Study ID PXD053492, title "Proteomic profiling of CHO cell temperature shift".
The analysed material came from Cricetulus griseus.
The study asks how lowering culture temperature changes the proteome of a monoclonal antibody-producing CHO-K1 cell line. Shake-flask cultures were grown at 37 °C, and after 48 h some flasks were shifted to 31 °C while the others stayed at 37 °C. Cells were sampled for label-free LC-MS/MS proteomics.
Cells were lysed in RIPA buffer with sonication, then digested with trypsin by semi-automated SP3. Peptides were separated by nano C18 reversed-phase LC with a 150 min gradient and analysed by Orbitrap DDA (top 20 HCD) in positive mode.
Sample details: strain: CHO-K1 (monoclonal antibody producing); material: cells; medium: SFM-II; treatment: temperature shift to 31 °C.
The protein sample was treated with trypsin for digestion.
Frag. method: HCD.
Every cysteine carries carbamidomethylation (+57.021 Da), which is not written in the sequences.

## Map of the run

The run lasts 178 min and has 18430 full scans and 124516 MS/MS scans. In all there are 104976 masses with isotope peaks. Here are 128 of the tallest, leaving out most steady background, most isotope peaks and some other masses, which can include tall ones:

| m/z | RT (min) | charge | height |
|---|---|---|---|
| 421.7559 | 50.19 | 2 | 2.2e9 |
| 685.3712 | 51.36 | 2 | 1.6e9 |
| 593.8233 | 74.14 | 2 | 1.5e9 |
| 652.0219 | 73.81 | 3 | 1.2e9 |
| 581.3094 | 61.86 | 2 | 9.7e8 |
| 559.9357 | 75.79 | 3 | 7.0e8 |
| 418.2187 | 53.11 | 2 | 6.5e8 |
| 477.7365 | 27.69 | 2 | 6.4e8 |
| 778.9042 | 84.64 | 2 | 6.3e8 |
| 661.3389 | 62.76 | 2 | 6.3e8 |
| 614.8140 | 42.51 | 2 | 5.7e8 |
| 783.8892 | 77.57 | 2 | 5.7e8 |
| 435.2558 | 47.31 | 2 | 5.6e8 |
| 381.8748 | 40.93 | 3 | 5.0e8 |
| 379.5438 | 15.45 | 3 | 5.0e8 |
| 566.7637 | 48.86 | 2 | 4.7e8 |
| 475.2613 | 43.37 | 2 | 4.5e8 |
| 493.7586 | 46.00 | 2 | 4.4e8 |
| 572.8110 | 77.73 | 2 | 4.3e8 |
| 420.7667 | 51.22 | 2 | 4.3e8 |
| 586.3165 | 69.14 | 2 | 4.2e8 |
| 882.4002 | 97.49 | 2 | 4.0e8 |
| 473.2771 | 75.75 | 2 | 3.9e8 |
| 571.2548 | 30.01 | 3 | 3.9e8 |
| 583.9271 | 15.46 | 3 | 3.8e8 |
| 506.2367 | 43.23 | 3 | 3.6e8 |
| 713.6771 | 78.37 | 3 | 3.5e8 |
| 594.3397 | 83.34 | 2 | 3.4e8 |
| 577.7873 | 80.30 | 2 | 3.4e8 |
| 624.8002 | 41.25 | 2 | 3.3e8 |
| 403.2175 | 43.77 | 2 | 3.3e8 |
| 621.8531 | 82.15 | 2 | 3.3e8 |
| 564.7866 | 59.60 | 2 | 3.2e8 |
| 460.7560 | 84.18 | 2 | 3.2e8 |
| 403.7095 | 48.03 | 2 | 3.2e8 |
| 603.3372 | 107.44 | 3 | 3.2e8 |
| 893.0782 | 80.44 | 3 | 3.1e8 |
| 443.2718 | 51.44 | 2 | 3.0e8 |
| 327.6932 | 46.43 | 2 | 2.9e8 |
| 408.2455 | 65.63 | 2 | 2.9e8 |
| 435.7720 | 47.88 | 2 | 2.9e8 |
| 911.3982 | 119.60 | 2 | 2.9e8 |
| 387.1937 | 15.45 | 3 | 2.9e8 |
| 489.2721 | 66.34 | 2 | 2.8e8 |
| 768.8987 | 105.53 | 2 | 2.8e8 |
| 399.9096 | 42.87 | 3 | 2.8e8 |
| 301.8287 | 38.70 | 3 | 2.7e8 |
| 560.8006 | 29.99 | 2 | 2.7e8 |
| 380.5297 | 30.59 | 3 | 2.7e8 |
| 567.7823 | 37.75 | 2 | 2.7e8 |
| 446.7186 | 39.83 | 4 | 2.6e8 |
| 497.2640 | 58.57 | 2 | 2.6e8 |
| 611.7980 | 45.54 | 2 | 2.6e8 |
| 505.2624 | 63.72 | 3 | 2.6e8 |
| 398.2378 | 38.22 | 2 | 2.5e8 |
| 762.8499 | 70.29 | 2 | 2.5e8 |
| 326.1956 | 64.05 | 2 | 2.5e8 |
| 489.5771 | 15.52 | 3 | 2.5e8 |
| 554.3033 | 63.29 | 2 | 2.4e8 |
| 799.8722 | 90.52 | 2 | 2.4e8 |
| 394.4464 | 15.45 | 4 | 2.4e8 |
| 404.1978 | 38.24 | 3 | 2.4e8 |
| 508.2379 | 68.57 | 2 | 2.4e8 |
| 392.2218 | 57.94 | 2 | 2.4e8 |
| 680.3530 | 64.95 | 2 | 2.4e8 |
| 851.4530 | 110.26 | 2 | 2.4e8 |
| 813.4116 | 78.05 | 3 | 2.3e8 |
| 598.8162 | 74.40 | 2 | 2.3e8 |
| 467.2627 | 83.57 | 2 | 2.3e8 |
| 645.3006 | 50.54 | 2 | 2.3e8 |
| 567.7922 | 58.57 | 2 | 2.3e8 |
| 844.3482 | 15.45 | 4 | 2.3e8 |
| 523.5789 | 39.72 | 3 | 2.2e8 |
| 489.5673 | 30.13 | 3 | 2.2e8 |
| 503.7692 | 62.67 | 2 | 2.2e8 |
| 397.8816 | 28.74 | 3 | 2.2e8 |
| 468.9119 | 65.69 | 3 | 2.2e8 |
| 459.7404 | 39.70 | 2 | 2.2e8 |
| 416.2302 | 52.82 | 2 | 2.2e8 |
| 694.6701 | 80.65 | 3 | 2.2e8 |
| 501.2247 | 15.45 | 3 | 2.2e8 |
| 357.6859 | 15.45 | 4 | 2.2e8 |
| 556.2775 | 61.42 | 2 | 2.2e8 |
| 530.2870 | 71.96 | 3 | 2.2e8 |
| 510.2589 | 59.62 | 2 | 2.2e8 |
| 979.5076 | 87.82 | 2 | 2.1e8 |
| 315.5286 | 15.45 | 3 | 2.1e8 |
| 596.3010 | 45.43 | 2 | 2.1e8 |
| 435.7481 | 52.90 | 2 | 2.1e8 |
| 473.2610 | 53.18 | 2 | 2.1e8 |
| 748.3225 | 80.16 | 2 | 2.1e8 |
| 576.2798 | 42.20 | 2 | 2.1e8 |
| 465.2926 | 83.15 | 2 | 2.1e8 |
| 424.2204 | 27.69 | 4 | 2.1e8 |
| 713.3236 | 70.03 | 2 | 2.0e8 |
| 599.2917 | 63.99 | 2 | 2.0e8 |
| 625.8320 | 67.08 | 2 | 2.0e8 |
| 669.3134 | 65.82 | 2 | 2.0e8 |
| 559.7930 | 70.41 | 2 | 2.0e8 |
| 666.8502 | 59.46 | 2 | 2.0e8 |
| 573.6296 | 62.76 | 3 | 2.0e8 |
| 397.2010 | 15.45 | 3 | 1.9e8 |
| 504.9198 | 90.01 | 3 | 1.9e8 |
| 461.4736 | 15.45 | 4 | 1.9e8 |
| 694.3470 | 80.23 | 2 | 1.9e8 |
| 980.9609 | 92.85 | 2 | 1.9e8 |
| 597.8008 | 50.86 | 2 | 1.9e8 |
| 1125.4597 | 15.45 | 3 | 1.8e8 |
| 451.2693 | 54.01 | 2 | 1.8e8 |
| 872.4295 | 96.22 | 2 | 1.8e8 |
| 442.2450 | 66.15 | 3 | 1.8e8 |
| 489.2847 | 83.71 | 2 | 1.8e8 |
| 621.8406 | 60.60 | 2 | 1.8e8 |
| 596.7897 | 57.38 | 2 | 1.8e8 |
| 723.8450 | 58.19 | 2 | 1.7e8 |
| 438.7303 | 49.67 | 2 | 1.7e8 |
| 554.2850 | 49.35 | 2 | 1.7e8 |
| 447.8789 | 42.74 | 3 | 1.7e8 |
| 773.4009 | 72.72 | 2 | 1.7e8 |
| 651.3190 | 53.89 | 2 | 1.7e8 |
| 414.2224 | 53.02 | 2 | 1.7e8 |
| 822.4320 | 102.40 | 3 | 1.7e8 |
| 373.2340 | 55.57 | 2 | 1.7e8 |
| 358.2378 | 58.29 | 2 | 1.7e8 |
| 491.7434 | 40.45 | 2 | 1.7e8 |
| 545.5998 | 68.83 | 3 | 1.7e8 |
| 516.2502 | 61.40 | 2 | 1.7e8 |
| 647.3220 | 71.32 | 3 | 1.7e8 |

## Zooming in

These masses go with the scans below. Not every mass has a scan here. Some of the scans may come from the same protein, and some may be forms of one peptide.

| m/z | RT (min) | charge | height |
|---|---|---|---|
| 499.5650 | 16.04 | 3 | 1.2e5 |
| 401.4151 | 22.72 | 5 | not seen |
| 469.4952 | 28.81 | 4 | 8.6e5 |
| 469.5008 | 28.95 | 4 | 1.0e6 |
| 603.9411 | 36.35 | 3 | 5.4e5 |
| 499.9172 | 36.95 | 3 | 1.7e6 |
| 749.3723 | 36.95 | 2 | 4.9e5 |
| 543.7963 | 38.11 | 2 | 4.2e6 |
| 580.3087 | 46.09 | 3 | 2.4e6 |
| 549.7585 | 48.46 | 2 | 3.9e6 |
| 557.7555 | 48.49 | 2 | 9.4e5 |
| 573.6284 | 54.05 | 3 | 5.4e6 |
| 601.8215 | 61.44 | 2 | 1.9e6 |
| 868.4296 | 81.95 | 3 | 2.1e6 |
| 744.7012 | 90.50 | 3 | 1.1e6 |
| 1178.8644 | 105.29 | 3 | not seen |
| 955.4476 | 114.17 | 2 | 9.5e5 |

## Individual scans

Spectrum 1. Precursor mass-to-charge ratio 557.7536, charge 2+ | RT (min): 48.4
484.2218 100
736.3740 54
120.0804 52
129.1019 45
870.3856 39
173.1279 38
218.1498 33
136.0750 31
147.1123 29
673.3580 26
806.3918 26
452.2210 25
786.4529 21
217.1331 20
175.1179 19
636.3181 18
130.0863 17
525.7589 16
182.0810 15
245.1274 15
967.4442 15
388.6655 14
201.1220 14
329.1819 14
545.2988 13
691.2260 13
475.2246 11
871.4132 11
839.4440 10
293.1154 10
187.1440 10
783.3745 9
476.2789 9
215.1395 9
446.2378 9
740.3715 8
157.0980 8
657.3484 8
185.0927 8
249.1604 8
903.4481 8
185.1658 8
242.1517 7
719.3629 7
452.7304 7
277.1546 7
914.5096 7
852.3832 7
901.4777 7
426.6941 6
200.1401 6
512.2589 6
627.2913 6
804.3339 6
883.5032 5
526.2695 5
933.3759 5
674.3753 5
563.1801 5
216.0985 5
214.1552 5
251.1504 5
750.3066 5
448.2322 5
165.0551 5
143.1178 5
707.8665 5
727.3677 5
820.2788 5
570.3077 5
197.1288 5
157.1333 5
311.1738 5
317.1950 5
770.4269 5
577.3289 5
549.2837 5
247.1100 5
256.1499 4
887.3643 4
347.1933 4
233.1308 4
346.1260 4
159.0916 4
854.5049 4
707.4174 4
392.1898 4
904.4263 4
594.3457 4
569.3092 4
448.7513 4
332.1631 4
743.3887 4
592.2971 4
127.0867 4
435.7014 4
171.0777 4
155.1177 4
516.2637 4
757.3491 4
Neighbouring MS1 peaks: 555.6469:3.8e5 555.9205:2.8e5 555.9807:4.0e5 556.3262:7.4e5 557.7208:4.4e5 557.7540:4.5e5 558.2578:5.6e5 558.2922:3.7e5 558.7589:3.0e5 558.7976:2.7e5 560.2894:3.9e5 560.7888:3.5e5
Annotation: 484.2218 -> y(9)^2 | 120.0804 -> imm F | 129.1019 -> y(1)-H2O | 870.3856 -> y(8) | 218.1498 -> y(2) | 147.1123 -> y(1) | 806.3918 -> y(8)-CH4SO | 452.2210 -> y(9)-CH4SO^2 | 217.1331 -> a(2) | 636.3181 -> y(6) | 130.0863 -> y(1)-NH3 | 525.7589 -> parent-CH4SO^2 | 245.1274 -> b(2) | 967.4442 -> y(9) | 201.1220 -> y(2)-NH3 | 329.1819 -> y(3)-H2O | 475.2246 -> y(9)-H2O^2 | 852.3832 -> y(8)-H2O | 426.6941 -> y(8)-H2O^2 | 200.1401 -> y(2)-H2O | 750.3066 -> b(7)-H2O | 448.2322 -> y(4) | 549.2837 -> y(5) | 347.1933 -> y(3) | 332.1631 -> b(3) | 435.7014 -> y(8)^2
Ranked matches:
- FPSM[Oxidation]STTEAK - secure
Protein: Calpastatin (Cast, A0A9J7FIS5)
Likely also present: LSQLQVEAAR, charge 2, m/z 557.81; its peaks: 175.1179 -> y(1) | 317.1950 -> y(3) | 446.2378 -> y(4) | 545.2988 -> y(5) | 673.3580 -> y(6) | 914.5096 -> y(8)

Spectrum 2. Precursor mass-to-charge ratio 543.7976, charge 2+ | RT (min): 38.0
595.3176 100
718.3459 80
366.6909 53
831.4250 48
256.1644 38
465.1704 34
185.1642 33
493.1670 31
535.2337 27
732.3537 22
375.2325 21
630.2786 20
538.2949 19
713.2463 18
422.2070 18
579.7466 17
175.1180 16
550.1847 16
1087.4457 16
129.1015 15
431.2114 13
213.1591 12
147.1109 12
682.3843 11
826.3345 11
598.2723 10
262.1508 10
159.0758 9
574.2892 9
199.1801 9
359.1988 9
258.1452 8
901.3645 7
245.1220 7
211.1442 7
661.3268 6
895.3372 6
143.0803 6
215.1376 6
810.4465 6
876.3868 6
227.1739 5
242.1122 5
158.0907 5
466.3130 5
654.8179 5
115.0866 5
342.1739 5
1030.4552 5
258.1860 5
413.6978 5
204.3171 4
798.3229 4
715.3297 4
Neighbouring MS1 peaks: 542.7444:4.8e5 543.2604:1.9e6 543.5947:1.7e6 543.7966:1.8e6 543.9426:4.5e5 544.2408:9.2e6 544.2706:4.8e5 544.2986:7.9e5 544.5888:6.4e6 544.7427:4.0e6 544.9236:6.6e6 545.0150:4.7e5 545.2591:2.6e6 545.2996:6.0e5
Annotation: 718.3459 -> y(7) | 831.4250 -> y(8) | 256.1644 -> b(3) | 175.1180 -> y(1) | 262.1508 -> y(2) | 574.2892 -> y(5) | 359.1988 -> y(3) | 258.1452 -> int. LGS | 245.1220 -> y(2)-NH3 | 661.3268 -> y(6) | 143.0803 -> b(2) | 158.0907 -> y(1)-NH3 | 115.0866 -> a(2) | 342.1739 -> y(3)-NH3
Ranked matches:
- AAILGSSQPSR - secure
Protein: Calpastatin (Cast, A0A9J7FIS5)

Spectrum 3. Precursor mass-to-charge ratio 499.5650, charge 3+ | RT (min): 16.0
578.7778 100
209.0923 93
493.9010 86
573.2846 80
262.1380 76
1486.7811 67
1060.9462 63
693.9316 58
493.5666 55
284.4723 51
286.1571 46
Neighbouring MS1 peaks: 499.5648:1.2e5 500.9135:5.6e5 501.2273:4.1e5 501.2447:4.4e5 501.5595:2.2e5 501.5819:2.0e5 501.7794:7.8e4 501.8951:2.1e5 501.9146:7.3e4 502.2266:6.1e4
Annotation: 578.7778 -> y(10)^2 | 209.0923 -> b(2)-NH3 | 493.9010 -> parent-NH3^3 | 573.2846 -> y(5) | 262.1380 -> y(2) | 493.5666 -> parent-H2O^3
Ranked matches:
- QPDPDENKPVDDK - probable
Protein: Calpastatin (Cast, A0A9J7FIS5)

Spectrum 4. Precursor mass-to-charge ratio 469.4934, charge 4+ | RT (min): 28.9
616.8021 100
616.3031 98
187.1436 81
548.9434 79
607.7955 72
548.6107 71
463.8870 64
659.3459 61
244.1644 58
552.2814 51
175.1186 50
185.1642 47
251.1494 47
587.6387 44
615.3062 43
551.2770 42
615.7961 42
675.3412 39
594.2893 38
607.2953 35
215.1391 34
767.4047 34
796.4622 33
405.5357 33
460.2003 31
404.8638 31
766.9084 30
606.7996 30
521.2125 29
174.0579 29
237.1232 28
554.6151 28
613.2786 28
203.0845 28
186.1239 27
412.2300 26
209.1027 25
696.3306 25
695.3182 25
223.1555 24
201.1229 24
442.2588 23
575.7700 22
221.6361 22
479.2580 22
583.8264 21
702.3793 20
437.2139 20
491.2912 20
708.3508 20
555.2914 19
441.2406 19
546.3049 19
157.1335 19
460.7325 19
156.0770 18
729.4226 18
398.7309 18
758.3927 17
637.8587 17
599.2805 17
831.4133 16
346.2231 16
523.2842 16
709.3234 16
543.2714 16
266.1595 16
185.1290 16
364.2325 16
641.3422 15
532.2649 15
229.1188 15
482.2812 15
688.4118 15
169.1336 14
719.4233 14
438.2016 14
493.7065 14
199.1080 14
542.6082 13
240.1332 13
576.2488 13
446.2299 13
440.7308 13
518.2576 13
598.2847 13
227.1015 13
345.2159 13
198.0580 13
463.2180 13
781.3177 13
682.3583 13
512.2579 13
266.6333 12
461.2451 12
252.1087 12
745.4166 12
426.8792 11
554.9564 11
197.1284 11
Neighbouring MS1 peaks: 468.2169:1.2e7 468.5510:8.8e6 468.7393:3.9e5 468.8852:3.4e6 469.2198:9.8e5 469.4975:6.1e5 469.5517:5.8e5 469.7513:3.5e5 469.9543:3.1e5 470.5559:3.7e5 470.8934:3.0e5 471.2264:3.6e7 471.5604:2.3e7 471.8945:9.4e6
Annotation: 251.1494 -> b(2) | 594.2893 -> b(5) | 796.4622 -> y(7) | 223.1555 -> a(2) | 442.2588 -> y(4) | 221.6361 -> y(4)^2 | 479.2580 -> b(4) | 583.8264 -> y(11)^2 | 491.2912 -> y(9)^2 | 708.3508 -> b(13)-H2O^2 | 546.3049 -> y(10)-H2O^2 | 398.7309 -> y(7)^2 | 346.2231 -> b(3)-H2O | 709.3234 -> b(6) | 543.2714 -> b(15)^3 | 266.1595 -> y(7)^3 | 364.2325 -> b(3) | 641.3422 -> y(12)^2 | 482.2812 -> y(9)-H2O^2 | 240.1332 -> b(4)^2 | 345.2159 -> y(3) | 461.2451 -> b(4)-H2O
Ranked matches:
- HLLDDDGQGKPEKPPTK - secure
Protein: Calpastatin (Cast, A0A9J7FIS5)

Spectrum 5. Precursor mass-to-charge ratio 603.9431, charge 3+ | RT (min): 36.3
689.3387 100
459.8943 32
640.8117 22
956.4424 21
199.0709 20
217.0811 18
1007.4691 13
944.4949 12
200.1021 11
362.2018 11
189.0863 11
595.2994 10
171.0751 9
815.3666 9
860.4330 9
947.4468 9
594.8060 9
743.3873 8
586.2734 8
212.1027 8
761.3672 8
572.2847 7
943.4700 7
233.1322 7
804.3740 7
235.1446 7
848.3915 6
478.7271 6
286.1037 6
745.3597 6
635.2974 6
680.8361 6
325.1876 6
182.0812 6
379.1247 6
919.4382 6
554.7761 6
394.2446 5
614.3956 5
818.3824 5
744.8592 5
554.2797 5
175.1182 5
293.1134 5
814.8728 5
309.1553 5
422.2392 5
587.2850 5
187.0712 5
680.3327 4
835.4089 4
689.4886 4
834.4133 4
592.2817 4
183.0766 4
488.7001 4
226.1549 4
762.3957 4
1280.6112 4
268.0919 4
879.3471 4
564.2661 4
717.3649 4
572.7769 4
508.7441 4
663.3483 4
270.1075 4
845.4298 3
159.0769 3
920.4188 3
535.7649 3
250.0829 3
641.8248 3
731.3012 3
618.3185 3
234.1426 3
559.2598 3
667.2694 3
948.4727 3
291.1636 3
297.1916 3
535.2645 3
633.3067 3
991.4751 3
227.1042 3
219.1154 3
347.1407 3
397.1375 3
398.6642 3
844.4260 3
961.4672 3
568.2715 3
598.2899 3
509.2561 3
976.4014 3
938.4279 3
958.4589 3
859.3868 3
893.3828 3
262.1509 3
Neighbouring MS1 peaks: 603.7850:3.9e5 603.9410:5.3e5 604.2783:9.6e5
Annotation: 689.3387 -> y(14)^2 | 640.8117 -> y(13)^2 | 956.4424 -> y(10) | 199.0709 -> b(2)-H2O | 217.0811 -> b(2) | 362.2018 -> y(4) | 189.0863 -> a(2) | 478.7271 -> y(10)^2 | 286.1037 -> b(3)-H2O | 745.3597 -> y(15)-H2O^2 iso1 | 635.2974 -> y(7) | 680.8361 -> y(14)-H2O^2 iso1 | 325.1876 -> int. PNL | 744.8592 -> y(15)-H2O^2 | 309.1553 -> int. PPN | 422.2392 -> int. PPNL | 680.3327 -> y(14)-H2O^2 | 592.2817 -> y(12)^2 | 1280.6112 -> y(13) | 564.2661 -> y(6) | 535.7649 -> y(11)^2 iso1 | 234.1426 -> y(2) | 291.1636 -> y(3) | 535.2645 -> y(11)^2 | 938.4279 -> y(10)-H2O | 859.3868 -> y(9)
Ranked matches:
- ESSEPPNLPSHASDAGSK - secure
Protein: Calpastatin (Cast, A0A9J7FIS5)

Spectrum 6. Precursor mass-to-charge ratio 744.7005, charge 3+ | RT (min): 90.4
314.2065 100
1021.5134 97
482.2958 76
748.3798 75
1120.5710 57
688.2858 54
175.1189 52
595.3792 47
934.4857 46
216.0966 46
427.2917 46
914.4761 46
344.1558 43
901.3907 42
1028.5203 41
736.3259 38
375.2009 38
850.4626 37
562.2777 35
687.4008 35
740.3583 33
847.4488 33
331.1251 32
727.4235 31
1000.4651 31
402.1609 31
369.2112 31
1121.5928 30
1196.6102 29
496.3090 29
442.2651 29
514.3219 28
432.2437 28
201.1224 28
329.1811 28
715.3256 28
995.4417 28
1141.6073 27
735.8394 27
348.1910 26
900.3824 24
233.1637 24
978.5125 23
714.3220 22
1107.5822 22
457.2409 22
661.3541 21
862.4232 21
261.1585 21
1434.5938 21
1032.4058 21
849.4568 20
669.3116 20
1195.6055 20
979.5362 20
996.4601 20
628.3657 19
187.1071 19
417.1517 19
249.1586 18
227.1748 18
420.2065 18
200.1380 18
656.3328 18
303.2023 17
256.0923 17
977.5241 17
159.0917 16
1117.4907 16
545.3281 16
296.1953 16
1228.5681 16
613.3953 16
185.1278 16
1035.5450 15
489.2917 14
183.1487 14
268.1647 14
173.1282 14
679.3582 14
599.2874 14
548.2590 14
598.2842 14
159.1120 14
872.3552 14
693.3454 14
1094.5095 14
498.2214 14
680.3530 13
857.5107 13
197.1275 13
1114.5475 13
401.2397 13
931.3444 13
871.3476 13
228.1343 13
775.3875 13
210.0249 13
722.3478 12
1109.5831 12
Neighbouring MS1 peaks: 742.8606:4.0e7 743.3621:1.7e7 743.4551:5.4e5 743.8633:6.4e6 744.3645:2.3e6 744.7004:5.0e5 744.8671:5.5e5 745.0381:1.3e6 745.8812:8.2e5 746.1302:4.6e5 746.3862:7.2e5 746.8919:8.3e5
Annotation: 1021.5134 -> y(11) | 748.3798 -> y(8) | 1120.5710 -> y(12) | 934.4857 -> y(10) | 216.0966 -> b(2) | 562.2777 -> y(6) | 740.3583 -> b(8) | 847.4488 -> y(9) | 331.1251 -> b(3) | 402.1609 -> b(4) | 329.1811 -> int. SVAA | 995.4417 -> b(11)-H2O | 661.3541 -> y(7) | 669.3116 -> b(7) | 420.2065 -> y(4) | 268.1647 -> int. APV | 598.2842 -> b(6) | 1094.5095 -> b(12)-H2O | 722.3478 -> b(8)-H2O
Ranked matches:
- SQDAPVAAGESVVSSVSVAAASDK - secure
Protein: Calpastatin (Cast, A0A9J7FIS5)

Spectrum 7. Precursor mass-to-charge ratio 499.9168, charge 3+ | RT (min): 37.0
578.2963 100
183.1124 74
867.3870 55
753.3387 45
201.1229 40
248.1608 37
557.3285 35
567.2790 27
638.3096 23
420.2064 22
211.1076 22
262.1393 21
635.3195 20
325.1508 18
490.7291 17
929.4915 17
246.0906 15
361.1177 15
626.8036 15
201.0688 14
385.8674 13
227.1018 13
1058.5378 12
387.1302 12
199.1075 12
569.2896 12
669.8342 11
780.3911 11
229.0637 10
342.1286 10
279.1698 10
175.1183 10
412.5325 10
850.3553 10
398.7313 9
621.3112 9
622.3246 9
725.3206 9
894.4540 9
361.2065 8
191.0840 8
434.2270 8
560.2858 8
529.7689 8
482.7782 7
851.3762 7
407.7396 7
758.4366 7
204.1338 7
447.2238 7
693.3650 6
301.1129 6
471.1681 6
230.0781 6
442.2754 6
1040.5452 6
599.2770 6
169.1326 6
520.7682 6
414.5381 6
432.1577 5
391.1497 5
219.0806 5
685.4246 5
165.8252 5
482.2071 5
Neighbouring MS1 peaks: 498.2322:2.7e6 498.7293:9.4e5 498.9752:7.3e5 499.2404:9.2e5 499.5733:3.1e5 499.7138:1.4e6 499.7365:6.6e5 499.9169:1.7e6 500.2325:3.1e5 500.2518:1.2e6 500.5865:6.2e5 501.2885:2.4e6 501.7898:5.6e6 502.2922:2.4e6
Annotation: 578.2963 -> y(10)^2 | 201.1229 -> a(2) | 557.3285 -> y(5) | 211.1076 -> b(2)-H2O | 262.1393 -> y(2) | 635.3195 -> y(11)^2 | 325.1508 -> b(3)-H2O | 929.4915 -> y(8) | 626.8036 -> y(11)-NH3^2 | 385.8674 -> y(10)^3 | 1058.5378 -> y(9) | 569.2896 -> y(10)-H2O^2 | 342.1286 -> int. PED | 279.1698 -> y(5)^2 | 398.7313 -> y(7)-H2O^2 | 361.2065 -> y(3) | 529.7689 -> y(9)^2 | 407.7396 -> y(7)^2 | 471.1681 -> int. PEDE | 520.7682 -> y(9)-H2O^2 | 685.4246 -> y(6)
Ranked matches:
- EVNPEDEKPVVDK - secure
Protein: Calpastatin (Cast, A0A9J7FIS5)
Likely also present: MNDAFGDTK, charge 2, m/z 499.71; its peaks: 246.0906 -> b(2) | 248.1608 -> y(2) | 361.1177 -> b(3) | 420.2064 -> y(4) | 567.2790 -> y(5) | 638.3096 -> y(6) | 753.3387 -> y(7) | 867.3870 -> y(8)

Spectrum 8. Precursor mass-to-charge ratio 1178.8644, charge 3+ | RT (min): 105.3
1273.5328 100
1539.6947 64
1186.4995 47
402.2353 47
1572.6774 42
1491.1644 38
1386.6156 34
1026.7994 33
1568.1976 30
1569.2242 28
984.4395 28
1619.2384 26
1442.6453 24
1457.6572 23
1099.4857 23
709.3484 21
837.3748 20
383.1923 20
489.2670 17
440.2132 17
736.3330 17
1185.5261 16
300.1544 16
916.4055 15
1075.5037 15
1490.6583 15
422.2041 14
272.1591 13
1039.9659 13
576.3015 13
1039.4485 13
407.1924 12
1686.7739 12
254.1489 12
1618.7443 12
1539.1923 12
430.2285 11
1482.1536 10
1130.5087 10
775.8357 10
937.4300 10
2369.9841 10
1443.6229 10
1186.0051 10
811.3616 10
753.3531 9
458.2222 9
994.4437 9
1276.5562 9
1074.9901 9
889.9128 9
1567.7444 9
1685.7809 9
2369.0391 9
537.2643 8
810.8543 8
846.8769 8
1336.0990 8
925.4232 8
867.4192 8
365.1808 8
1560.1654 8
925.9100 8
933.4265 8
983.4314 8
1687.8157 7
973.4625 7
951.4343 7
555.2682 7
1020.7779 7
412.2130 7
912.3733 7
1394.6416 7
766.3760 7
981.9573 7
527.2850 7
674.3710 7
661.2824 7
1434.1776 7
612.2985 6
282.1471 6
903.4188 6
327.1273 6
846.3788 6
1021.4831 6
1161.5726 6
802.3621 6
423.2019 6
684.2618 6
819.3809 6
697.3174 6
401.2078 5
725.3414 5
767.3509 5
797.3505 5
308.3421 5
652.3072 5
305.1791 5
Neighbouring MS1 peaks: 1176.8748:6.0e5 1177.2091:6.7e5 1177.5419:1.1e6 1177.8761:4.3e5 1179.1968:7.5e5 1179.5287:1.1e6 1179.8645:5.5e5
Annotation: 1273.5328 -> y(12) | 1186.4995 -> y(11) | 402.2353 -> y(4) | 1572.6774 -> y(15) | 1491.1644 -> y(29)^2 iso1 | 1386.6156 -> y(13) | 984.4395 -> y(9) | 1457.6572 -> y(14) | 1099.4857 -> y(10) | 837.3748 -> y(8) | 383.1923 -> b(4)-H2O | 489.2670 -> y(5) | 440.2132 -> b(5)-H2O | 736.3330 -> y(7) | 300.1544 -> b(3) | 916.4055 -> b(19)-H2O^2 | 1490.6583 -> y(29)^2 | 272.1591 -> a(3) | 576.3015 -> y(6) | 407.1924 -> int. PPPD | 1686.7739 -> y(16) iso1 | 1539.1923 -> y(30)^2 | 430.2285 -> a(5) | 1482.1536 -> y(29)-NH3^2 | 458.2222 -> b(5) | 1074.9901 -> b(22)^2 | 889.9128 -> b(18)^2 | 1685.7809 -> y(16) | 2369.0391 -> y(23) | 537.2643 -> b(6)-H2O | 1336.0990 -> y(26)^2 | 925.4232 -> b(19)^2 | 933.4265 -> b(10)-H2O | 973.4625 -> b(20)-NH3^2 | 951.4343 -> b(10) | 555.2682 -> b(6) | 1394.6416 -> b(14) | 981.9573 -> b(20)^2 | 527.2850 -> a(6) | 612.2985 -> int. PPDSSK | 282.1471 -> b(3)-H2O | 819.3809 -> y(8)-H2O | 401.2078 -> b(4) | 305.1791 -> y(3)
Ranked matches:
- EGITGPPPDSSKPMGPDDAIDALSSDFTCSSPTGK - secure
Protein: Calpastatin (Cast, A0A9J7FIS5)

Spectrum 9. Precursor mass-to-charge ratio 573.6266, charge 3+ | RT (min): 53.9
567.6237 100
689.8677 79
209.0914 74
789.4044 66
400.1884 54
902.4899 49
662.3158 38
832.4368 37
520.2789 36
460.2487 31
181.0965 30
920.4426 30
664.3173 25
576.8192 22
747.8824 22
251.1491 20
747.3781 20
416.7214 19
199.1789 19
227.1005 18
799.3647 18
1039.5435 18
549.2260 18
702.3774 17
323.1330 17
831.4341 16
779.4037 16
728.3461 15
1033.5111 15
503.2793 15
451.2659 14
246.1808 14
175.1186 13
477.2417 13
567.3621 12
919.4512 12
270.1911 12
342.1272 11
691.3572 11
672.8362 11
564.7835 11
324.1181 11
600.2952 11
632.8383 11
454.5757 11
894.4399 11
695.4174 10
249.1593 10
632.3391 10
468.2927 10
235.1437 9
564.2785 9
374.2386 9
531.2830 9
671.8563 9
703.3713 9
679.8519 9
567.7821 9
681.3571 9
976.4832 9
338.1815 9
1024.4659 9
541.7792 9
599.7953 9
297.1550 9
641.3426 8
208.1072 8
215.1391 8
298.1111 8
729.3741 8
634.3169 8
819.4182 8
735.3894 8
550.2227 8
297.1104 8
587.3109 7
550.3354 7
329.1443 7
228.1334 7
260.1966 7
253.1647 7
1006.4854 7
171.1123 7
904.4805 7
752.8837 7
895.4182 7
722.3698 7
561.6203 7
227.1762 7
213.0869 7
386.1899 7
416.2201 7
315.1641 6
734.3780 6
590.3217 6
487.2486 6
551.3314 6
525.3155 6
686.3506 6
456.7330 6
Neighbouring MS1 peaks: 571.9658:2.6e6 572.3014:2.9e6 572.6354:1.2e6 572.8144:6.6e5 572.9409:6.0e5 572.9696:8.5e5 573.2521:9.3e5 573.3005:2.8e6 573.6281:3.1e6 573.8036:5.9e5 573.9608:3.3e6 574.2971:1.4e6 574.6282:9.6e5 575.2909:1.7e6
Annotation: 567.6237 -> parent-H2O^3 | 689.8677 -> y(12)^2 | 209.0914 -> b(2)-NH3 | 789.4044 -> y(7) | 400.1884 -> b(7)-H2O^2 | 902.4899 -> y(8) | 662.3158 -> b(6)-H2O | 520.2789 -> y(9)^2 | 460.2487 -> y(12)^3 | 664.3173 -> b(12)-H2O^2 | 576.8192 -> y(10)^2 | 747.8824 -> y(13)^2 iso1 | 251.1491 -> int. IH | 747.3781 -> y(13)^2 | 227.1005 -> int. PE | 799.3647 -> b(7)-H2O | 1039.5435 -> y(9) | 549.2260 -> b(5)-H2O | 702.3774 -> y(6) | 323.1330 -> b(3)-H2O | 728.3461 -> b(13)-H2O^2 | 503.2793 -> y(4) | 451.2659 -> int. IHLS | 246.1808 -> y(2) | 477.2417 -> int. PEIH | 342.1272 -> int. DPE | 564.7835 -> b(10)-H2O^2 iso1 | 324.1181 -> b(3)-NH3 | 600.2952 -> b(11)-H2O^2 iso1 | 632.8383 -> y(11)-H2O^2 iso1 | 632.3391 -> y(11)-H2O^2 | 564.2785 -> b(10)-H2O^2 | 374.2386 -> y(3) | 681.3571 -> y(12)-NH3^2 | 338.1815 -> int. HLS | 599.7953 -> b(11)-H2O^2 | 641.3426 -> y(11)^2 | 208.1072 -> b(2)-H2O | 329.1443 -> int. QAE | 213.0869 -> int. PD | 456.7330 -> b(8)-H2O^2
Ranked matches:
- QPDPEIHLSQAEQVK - secure
Protein: Calpastatin (Cast, A0A9J7FIS5)
Likely also present: LGGSPFGPAGTGK, charge 2, m/z 573.30; its peaks: 171.1123 -> b(2) | 228.1334 -> b(3) | 315.1641 -> b(4) | 587.3109 -> y(7) | 734.3780 -> y(8) | 831.4341 -> y(9)

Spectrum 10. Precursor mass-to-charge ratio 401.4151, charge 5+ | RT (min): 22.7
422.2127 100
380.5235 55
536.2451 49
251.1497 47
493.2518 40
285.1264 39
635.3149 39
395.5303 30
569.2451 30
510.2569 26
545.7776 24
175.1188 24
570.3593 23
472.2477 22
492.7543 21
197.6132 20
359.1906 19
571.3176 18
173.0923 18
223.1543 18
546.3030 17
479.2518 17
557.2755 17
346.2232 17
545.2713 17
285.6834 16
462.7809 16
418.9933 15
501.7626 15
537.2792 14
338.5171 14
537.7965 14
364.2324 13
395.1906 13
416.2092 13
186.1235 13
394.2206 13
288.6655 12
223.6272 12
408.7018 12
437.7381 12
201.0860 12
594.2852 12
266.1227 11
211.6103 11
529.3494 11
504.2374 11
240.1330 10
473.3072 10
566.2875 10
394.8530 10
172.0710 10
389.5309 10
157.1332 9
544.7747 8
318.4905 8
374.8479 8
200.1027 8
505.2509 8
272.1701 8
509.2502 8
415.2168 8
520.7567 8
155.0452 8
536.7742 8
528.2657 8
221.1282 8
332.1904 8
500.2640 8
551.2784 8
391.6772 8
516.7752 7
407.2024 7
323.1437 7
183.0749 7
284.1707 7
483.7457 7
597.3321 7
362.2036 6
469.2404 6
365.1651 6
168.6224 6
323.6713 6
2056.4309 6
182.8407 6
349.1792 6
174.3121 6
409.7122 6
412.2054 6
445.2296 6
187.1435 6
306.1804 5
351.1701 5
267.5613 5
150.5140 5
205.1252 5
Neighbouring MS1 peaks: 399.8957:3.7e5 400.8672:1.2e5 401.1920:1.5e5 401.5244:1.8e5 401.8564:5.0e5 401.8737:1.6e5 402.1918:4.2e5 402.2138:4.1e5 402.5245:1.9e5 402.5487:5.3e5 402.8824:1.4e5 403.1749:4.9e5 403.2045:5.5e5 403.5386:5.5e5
Compared with scan 4, this peptide measures about 128.09 Da heavier. Recurring here: scan 4's b(2), b(3), b(4)^2 and b(5). Moved by the same mass, divided by the ion's charge: that scan's y(3) to 473.3072 (y(4) here), y(4) to 570.3593 (y(5) here), y(4)^2 to 285.6834 (y(5)^2 here), y(7)^2 to 462.7809 (y(8)^2 here).
Annotation: 251.1497 -> b(2) | 570.3593 -> y(5) | 223.1543 -> a(2) | 346.2232 -> b(3)-H2O | 285.6834 -> y(5)^2 | 462.7809 -> y(8)^2 | 364.2324 -> b(3) | 594.2852 -> b(5) | 240.1330 -> b(4)^2 | 473.3072 -> y(4) | 566.2875 -> a(5)
Ranked matches:
- HLLDDDGQGKPEKPPTKK - probable
Protein: Calpastatin (Cast, A0A9J7FIS5)

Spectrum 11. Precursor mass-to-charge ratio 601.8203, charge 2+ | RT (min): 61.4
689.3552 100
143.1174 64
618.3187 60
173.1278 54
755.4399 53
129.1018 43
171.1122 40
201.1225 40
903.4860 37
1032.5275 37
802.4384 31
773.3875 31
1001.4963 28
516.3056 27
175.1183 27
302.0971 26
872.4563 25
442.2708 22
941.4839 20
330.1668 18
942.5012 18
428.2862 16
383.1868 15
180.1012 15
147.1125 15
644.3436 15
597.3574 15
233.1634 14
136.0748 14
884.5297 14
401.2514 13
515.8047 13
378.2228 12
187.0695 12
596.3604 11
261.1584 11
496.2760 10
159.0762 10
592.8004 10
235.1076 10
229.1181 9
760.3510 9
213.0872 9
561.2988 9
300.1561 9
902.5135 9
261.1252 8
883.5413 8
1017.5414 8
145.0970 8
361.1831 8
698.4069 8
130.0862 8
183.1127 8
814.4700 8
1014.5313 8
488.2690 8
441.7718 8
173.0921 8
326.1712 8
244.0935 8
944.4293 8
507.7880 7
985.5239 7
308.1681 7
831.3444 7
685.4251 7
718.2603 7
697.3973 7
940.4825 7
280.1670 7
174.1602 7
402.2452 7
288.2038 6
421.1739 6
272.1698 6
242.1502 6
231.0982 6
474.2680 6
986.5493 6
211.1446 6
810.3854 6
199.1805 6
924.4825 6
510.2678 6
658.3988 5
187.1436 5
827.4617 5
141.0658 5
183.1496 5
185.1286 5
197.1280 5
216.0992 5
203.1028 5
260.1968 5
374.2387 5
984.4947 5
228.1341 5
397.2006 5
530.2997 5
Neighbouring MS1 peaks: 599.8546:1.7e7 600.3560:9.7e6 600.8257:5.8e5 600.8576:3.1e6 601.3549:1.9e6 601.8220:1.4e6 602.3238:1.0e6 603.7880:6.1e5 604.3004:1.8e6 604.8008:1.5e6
Annotation: 689.3552 -> y(7) | 143.1174 -> a(2) | 618.3187 -> y(6) | 171.1122 -> b(2) | 903.4860 -> y(9) | 1032.5275 -> y(10) | 802.4384 -> y(8) | 175.1183 -> y(1) | 330.1668 -> int. VET | 383.1868 -> b(4)-H2O | 496.2760 -> b(5)-H2O | 561.2988 -> y(5) | 300.1561 -> b(3) | 361.1831 -> y(3) | 242.1502 -> int. LAG | 474.2680 -> y(4) | 216.0992 -> int. AGS
Ranked matches:
- AVETLAGSLGER - secure
Protein: Calpastatin (Cast, A0A9J7FIS5)

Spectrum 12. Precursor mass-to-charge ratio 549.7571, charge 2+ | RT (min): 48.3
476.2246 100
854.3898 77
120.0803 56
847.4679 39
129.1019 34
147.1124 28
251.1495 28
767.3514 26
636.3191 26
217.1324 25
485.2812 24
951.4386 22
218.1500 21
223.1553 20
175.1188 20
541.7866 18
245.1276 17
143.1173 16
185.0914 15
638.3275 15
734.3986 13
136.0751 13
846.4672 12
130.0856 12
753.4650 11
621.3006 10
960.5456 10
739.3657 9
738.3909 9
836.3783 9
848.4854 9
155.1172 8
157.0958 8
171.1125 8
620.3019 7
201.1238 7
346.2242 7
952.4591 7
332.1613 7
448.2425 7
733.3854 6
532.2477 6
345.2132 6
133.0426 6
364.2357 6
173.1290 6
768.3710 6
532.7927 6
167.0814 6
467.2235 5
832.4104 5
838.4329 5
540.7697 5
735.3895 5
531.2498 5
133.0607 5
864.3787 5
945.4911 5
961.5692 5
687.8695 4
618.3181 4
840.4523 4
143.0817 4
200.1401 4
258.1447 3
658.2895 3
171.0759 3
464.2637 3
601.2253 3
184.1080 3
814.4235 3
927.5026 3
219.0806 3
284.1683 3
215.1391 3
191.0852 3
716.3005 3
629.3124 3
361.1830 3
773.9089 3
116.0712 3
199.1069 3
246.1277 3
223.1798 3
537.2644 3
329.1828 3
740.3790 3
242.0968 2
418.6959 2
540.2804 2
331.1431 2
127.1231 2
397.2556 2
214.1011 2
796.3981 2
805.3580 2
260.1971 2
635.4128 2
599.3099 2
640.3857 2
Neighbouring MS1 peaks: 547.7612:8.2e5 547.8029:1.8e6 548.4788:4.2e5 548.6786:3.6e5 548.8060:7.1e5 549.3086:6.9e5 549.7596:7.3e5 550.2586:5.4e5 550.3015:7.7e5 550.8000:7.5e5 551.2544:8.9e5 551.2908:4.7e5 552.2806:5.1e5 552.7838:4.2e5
Compared with scan 1, this peptide measures about 15.99 Da lighter. The peaks in common include scan 1's b(2), b(3), y(1), y(2), y(4) and y(6). Moved by the same mass, divided by the ion's charge: that scan's y(8) to 854.3898, y(9) to 951.4386, y(9)^2 to 476.2246.
Annotation: 476.2246 -> y(9)^2 | 854.3898 -> y(8) | 120.0803 -> imm F | 129.1019 -> y(1)-H2O | 147.1124 -> y(1) | 767.3514 -> y(7) | 636.3191 -> y(6) | 217.1324 -> a(2) | 951.4386 -> y(9) | 218.1500 -> y(2) | 245.1276 -> b(2) | 185.0914 -> int. PS | 130.0856 -> y(1)-NH3 | 836.3783 -> y(8)-H2O | 157.0958 -> int. PS-CO | 201.1238 -> y(2)-NH3 | 332.1613 -> b(3) | 448.2425 -> y(4) | 167.0814 -> int. PS-H2O | 467.2235 -> y(9)-H2O^2 | 200.1401 -> y(2)-H2O | 219.0806 -> int. SM | 191.0852 -> int. SM-CO | 329.1828 -> y(3)-H2O | 418.6959 -> y(8)-H2O^2
Ranked matches:
- FPSMSTTEAK - secure
Protein: Calpastatin (Cast, A0A9J7FIS5)
Likely also present: HLLIGVSSDR, charge 2, m/z 548.81; its peaks: 175.1188 -> y(1) | 251.1495 -> b(2) | 364.2357 -> b(3) | 620.3019 -> y(6) | 733.3854 -> y(7) | 846.4672 -> y(8)

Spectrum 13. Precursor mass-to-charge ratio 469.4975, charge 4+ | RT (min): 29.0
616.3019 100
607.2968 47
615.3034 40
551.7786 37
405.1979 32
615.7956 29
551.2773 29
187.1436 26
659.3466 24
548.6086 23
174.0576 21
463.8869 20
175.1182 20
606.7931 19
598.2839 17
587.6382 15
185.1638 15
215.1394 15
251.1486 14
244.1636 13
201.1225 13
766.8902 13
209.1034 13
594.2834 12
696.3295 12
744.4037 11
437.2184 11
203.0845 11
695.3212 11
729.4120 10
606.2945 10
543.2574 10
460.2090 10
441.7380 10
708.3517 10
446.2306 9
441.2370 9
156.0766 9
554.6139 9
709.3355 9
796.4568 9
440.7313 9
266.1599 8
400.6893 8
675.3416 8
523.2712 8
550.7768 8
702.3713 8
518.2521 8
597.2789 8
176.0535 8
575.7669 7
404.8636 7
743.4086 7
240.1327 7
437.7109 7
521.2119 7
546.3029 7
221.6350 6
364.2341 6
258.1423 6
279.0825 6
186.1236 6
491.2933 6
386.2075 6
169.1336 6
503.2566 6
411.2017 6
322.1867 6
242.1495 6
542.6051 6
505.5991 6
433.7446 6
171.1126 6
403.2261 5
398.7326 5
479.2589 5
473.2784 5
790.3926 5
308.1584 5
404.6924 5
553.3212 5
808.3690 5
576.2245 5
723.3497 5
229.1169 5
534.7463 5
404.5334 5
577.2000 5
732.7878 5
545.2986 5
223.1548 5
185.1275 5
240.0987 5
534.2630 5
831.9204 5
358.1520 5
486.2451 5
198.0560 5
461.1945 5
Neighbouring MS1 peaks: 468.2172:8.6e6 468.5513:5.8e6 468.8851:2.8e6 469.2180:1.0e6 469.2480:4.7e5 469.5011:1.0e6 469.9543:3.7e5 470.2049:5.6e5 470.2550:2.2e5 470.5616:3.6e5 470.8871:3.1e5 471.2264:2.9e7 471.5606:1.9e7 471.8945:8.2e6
The same precursor as scan 4 and at about the same time. The peaks in common include scan 4's b(4), b(4)^2, b(5), y(4)^2, y(7), y(7)^2, y(7)^3 and y(9)^2.
Annotation: 251.1486 -> b(2) | 594.2834 -> b(5) | 708.3517 -> b(13)-H2O^2 | 796.4568 -> y(7) | 266.1599 -> y(7)^3 | 240.1327 -> b(4)^2 | 221.6350 -> y(4)^2 | 364.2341 -> b(3) | 491.2933 -> y(9)^2 | 398.7326 -> y(7)^2 | 479.2589 -> b(4) | 223.1548 -> a(2)
Ranked matches:
- HLLDDDGQGKPEKPPTK - probable
Protein: Calpastatin (Cast, A0A9J7FIS5)

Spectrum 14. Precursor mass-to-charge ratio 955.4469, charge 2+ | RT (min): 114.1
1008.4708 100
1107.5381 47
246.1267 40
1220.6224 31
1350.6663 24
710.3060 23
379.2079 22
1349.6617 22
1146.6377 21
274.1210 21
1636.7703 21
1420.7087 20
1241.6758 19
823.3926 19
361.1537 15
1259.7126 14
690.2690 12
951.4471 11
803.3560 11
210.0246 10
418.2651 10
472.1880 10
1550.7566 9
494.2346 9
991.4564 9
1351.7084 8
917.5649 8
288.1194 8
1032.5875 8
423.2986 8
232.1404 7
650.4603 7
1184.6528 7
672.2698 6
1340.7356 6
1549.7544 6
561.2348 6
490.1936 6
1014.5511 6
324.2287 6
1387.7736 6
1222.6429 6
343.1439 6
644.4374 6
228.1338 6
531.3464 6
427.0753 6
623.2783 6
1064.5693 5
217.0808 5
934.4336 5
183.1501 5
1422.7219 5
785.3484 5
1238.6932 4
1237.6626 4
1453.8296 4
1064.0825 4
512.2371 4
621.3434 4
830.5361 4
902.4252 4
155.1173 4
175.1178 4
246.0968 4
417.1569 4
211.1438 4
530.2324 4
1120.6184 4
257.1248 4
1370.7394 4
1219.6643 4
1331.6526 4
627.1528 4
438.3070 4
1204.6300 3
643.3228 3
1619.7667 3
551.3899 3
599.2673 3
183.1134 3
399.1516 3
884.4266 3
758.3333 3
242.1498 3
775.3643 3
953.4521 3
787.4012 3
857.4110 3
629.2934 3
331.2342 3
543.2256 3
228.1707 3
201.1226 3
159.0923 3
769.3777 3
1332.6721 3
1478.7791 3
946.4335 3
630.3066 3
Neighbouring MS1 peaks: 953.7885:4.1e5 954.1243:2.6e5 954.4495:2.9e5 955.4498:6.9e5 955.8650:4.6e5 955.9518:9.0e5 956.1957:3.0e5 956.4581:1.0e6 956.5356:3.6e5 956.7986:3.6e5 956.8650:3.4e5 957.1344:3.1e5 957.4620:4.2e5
Annotation: 1008.4708 -> y(9) | 1107.5381 -> y(10) | 246.1267 -> a(2) | 1220.6224 -> y(11) | 1350.6663 -> y(12) iso1 | 710.3060 -> y(6) | 379.2079 -> y(3) | 1349.6617 -> y(12) | 274.1210 -> b(2) | 1636.7703 -> y(15) | 1420.7087 -> y(13) | 823.3926 -> y(7) | 361.1537 -> b(3) | 690.2690 -> b(6) | 951.4471 -> y(8) | 803.3560 -> b(7) | 472.1880 -> b(4)-H2O | 1550.7566 -> y(14) iso1 | 494.2346 -> y(4) | 991.4564 -> y(9)-NH3 | 288.1194 -> int. SEA | 232.1404 -> y(2) | 672.2698 -> b(6)-H2O | 1549.7544 -> y(14) | 561.2348 -> b(5) | 490.1936 -> b(4) | 343.1439 -> b(3)-H2O | 623.2783 -> y(5) | 217.0808 -> int. SE | 934.4336 -> y(8)-NH3 | 785.3484 -> b(7)-H2O | 902.4252 -> b(8) | 175.1178 -> y(1) | 417.1569 -> int. SEAE | 1331.6526 -> y(12)-H2O | 1619.7667 -> y(15)-NH3 | 183.1134 -> int. LS-H2O | 884.4266 -> b(8)-H2O | 242.1498 -> int. QL | 775.3643 -> y(14)^2 | 543.2256 -> b(5)-H2O | 201.1226 -> int. LS | 946.4335 -> parent-H2O^2
Ranked matches:
- CLSEAELVGQLSEDFGR - secure
Protein: Calpastatin (Cast, A0A9J7FIS5)
Likely also present: KVPILVAQEGDSLQQLNDSSVIISALK, charge 3, m/z 955.86; its peaks: 228.1707 -> b(2) | 331.2342 -> y(3) | 418.2651 -> y(4) | 438.3070 -> b(4) | 531.3464 -> y(5) | 551.3899 -> b(5) | 650.4603 -> b(6) | 830.5361 -> y(8) | 917.5649 -> y(9) | 1032.5875 -> y(10) | 1146.6377 -> y(11) | 1259.7126 -> y(12) | 1387.7736 -> y(13)

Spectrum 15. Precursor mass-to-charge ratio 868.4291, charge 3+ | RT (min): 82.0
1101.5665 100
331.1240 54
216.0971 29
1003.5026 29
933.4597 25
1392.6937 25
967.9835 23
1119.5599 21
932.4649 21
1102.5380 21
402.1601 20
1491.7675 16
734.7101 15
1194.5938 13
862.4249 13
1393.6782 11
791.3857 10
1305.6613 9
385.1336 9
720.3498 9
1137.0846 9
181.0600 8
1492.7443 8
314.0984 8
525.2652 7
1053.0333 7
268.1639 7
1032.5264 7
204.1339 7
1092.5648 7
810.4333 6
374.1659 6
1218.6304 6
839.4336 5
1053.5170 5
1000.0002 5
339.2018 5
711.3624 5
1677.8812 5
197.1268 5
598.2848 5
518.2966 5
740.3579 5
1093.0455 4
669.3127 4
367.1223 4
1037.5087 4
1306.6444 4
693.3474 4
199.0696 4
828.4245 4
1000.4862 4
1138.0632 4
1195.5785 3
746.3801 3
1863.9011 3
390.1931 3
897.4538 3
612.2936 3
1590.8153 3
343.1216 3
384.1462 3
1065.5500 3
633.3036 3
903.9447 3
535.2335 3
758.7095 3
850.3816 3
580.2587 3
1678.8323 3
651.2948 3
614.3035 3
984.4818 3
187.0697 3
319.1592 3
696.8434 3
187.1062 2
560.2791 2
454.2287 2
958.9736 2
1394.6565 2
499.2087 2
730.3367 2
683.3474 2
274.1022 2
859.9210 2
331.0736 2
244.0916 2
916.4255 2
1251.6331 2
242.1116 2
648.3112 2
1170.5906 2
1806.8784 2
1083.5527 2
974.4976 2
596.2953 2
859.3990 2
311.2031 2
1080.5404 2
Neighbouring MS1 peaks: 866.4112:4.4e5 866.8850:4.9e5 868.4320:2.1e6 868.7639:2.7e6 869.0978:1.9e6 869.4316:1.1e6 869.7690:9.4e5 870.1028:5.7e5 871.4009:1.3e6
Against scan 6, the neutral mass is about 371.19 Da heavier. Shared peaks include that scan's b(2), b(3), b(4), b(6), b(7) and b(8). Moved by the same mass: scan 6's y(4) to 791.3857 (y(8) here), y(6) to 933.4597 (y(10) here), y(7) to 1032.5264 (y(11) here), y(8) to 1119.5599 (y(12) here), y(9) to 1218.6304 (y(13) here).
Annotation: 1101.5665 -> y(24)^2 | 331.1240 -> b(3) | 216.0971 -> b(2) | 1003.5026 -> y(22)^2 | 933.4597 -> y(10) | 1392.6937 -> y(15) | 967.9835 -> y(21)^2 | 1119.5599 -> y(12) | 932.4649 -> y(20)^2 | 1102.5380 -> y(12)-NH3 | 402.1601 -> b(4) | 1491.7675 -> y(16) | 1194.5938 -> y(26)^2 | 862.4249 -> y(9) | 791.3857 -> y(8) | 1305.6613 -> y(14) | 385.1336 -> b(4)-NH3 | 720.3498 -> y(7) | 1137.0846 -> y(25)^2 | 314.0984 -> b(3)-NH3 | 525.2652 -> int. PVAAGE | 1053.0333 -> y(23)^2 | 268.1639 -> int. APV | 1032.5264 -> y(11) | 204.1339 -> y(2) | 1092.5648 -> y(24)-H2O^2 | 374.1659 -> a(4) | 1218.6304 -> y(13) | 839.4336 -> y(18)^2 | 339.2018 -> int. APVA | 1677.8812 -> y(18) | 197.1268 -> int. PV | 598.2848 -> b(6) | 518.2966 -> y(5) | 740.3579 -> b(8) | 1093.0455 -> y(24)-NH3^2 | 669.3127 -> b(7) | 199.0696 -> b(2)-NH3 | 746.3801 -> y(16)^2 | 1863.9011 -> y(20) | 390.1931 -> y(4) | 1590.8153 -> y(17) | 384.1462 -> b(4)-H2O | 903.9447 -> y(19)^2 | 187.0697 -> int. DA | 319.1592 -> y(3) | 696.8434 -> y(15)^2 | 187.1062 -> y(2)-NH3 | 560.2791 -> y(12)^2 | 958.9736 -> y(21)-H2O^2 | 499.2087 -> b(5) | 274.1022 -> int. GES | 244.0916 -> int. QD | 916.4255 -> y(10)-NH3 | 1806.8784 -> y(19)
Ranked matches:
- SQDAPVAAGESVVSSVSVAAASDKADGK - secure
Protein: Calpastatin (Cast, A0A9J7FIS5)

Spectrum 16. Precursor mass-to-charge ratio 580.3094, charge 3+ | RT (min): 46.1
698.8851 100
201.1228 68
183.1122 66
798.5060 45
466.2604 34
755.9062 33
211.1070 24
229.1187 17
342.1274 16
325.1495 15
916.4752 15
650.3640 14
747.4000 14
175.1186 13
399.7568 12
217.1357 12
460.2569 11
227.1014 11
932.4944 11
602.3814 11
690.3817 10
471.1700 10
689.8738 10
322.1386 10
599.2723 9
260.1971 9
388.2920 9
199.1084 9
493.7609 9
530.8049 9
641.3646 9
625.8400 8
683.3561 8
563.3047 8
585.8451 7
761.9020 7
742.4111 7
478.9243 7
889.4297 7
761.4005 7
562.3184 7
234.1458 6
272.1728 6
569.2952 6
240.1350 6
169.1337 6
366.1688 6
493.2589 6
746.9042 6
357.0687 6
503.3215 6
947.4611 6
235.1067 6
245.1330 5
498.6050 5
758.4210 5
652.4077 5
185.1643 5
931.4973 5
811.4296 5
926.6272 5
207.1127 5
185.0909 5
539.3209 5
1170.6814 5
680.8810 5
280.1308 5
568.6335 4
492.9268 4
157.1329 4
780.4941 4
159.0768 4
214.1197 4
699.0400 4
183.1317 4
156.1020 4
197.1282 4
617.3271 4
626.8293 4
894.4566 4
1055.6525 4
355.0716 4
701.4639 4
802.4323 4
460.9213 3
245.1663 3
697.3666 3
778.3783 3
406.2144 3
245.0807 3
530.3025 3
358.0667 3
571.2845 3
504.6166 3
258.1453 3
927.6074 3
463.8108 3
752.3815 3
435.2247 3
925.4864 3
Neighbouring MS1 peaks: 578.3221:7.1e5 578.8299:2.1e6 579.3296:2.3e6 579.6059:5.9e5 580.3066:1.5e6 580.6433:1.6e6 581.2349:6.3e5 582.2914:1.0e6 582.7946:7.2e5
Compared with scan 7, this peptide measures about 241.18 Da heavier. Moved by the same mass, divided by the ion's charge: that scan's y(2) to 503.3215 (y(4) here), y(3) to 602.3814 (y(5) here), y(5) to 798.5060 (y(7) here), y(5)^2 to 399.7568 (y(7)^2 here), y(8) to 1170.6814 (y(10) here).
Annotation: 698.8851 -> y(12)^2 | 201.1228 -> a(2) | 798.5060 -> y(7) | 466.2604 -> y(12)^3 | 755.9062 -> y(13)^2 | 211.1070 -> b(2)-H2O | 229.1187 -> b(2) | 342.1274 -> int. PED | 325.1495 -> b(3)-H2O | 650.3640 -> y(11)^2 | 747.4000 -> y(13)-NH3^2 | 399.7568 -> y(7)^2 | 227.1014 -> int. PE | 602.3814 -> y(5) | 690.3817 -> y(12)-NH3^2 | 471.1700 -> int. PEDE | 689.8738 -> y(12)-H2O^2 | 599.2723 -> int. PEDEK | 260.1971 -> y(2) | 388.2920 -> y(3) | 199.1084 -> int. PE-CO | 641.3646 -> y(11)-H2O^2 | 585.8451 -> y(10)^2 | 240.1350 -> int. EK-H2O | 169.1337 -> int. PV-CO | 746.9042 -> y(13)-H2O^2 | 503.3215 -> y(4) | 652.4077 -> int. PVVDKL | 539.3209 -> int. PVVDK | 1170.6814 -> y(10) | 780.4941 -> y(7)-H2O | 214.1197 -> int. VN | 197.1282 -> int. PV | 1055.6525 -> y(9) | 701.4639 -> y(6) | 258.1453 -> int. EK | 463.8108 -> y(8)^2
Ranked matches:
- EVNPEDEKPVVDKLK - secure
Protein: Calpastatin (Cast, A0A9J7FIS5)

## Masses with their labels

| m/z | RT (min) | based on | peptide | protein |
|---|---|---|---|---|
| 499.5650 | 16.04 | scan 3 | QPDPDENKPVDDK | Cast |
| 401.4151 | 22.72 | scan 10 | HLLDDDGQGKPEKPPTKK | Cast |
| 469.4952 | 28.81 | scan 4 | HLLDDDGQGKPEKPPTK | Cast |
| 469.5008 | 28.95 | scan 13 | HLLDDDGQGKPEKPPTK | Cast |
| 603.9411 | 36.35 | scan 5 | ESSEPPNLPSHASDAGSK | Cast |
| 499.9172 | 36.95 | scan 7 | EVNPEDEKPVVDK | Cast |
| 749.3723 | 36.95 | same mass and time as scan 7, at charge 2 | EVNPEDEKPVVDK | Cast |
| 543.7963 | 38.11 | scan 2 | AAILGSSQPSR | Cast |
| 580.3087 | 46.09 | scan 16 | EVNPEDEKPVVDKLK | Cast |
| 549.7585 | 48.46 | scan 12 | FPSMSTTEAK | Cast |
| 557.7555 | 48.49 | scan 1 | FPSM[Oxidation]STTEAK | Cast |
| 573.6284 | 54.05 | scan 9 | QPDPEIHLSQAEQVK | Cast |
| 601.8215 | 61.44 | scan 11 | AVETLAGSLGER | Cast |
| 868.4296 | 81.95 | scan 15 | SQDAPVAAGESVVSSVSVAAASDKADGK | Cast |
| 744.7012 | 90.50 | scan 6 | SQDAPVAAGESVVSSVSVAAASDK | Cast |
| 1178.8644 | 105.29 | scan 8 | EGITGPPPDSSKPMGPDDAIDALSSDFTCSSPTGK | Cast |
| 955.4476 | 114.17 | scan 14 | CLSEAELVGQLSEDFGR | Cast |

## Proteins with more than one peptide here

- Scans 1, 2, 3, 4, 5, 6, 7, 8, 9, 10, 11, 12, 13, 14, 15 and 16: 14 peptides of Calpastatin (Cast, A0A9J7FIS5). These scans cover residues 49-59, 81-90, 140-157, 184-211, 297-331, 385-399, 445-461, 515-541, 664-676 and 702-719 of its 791 residues.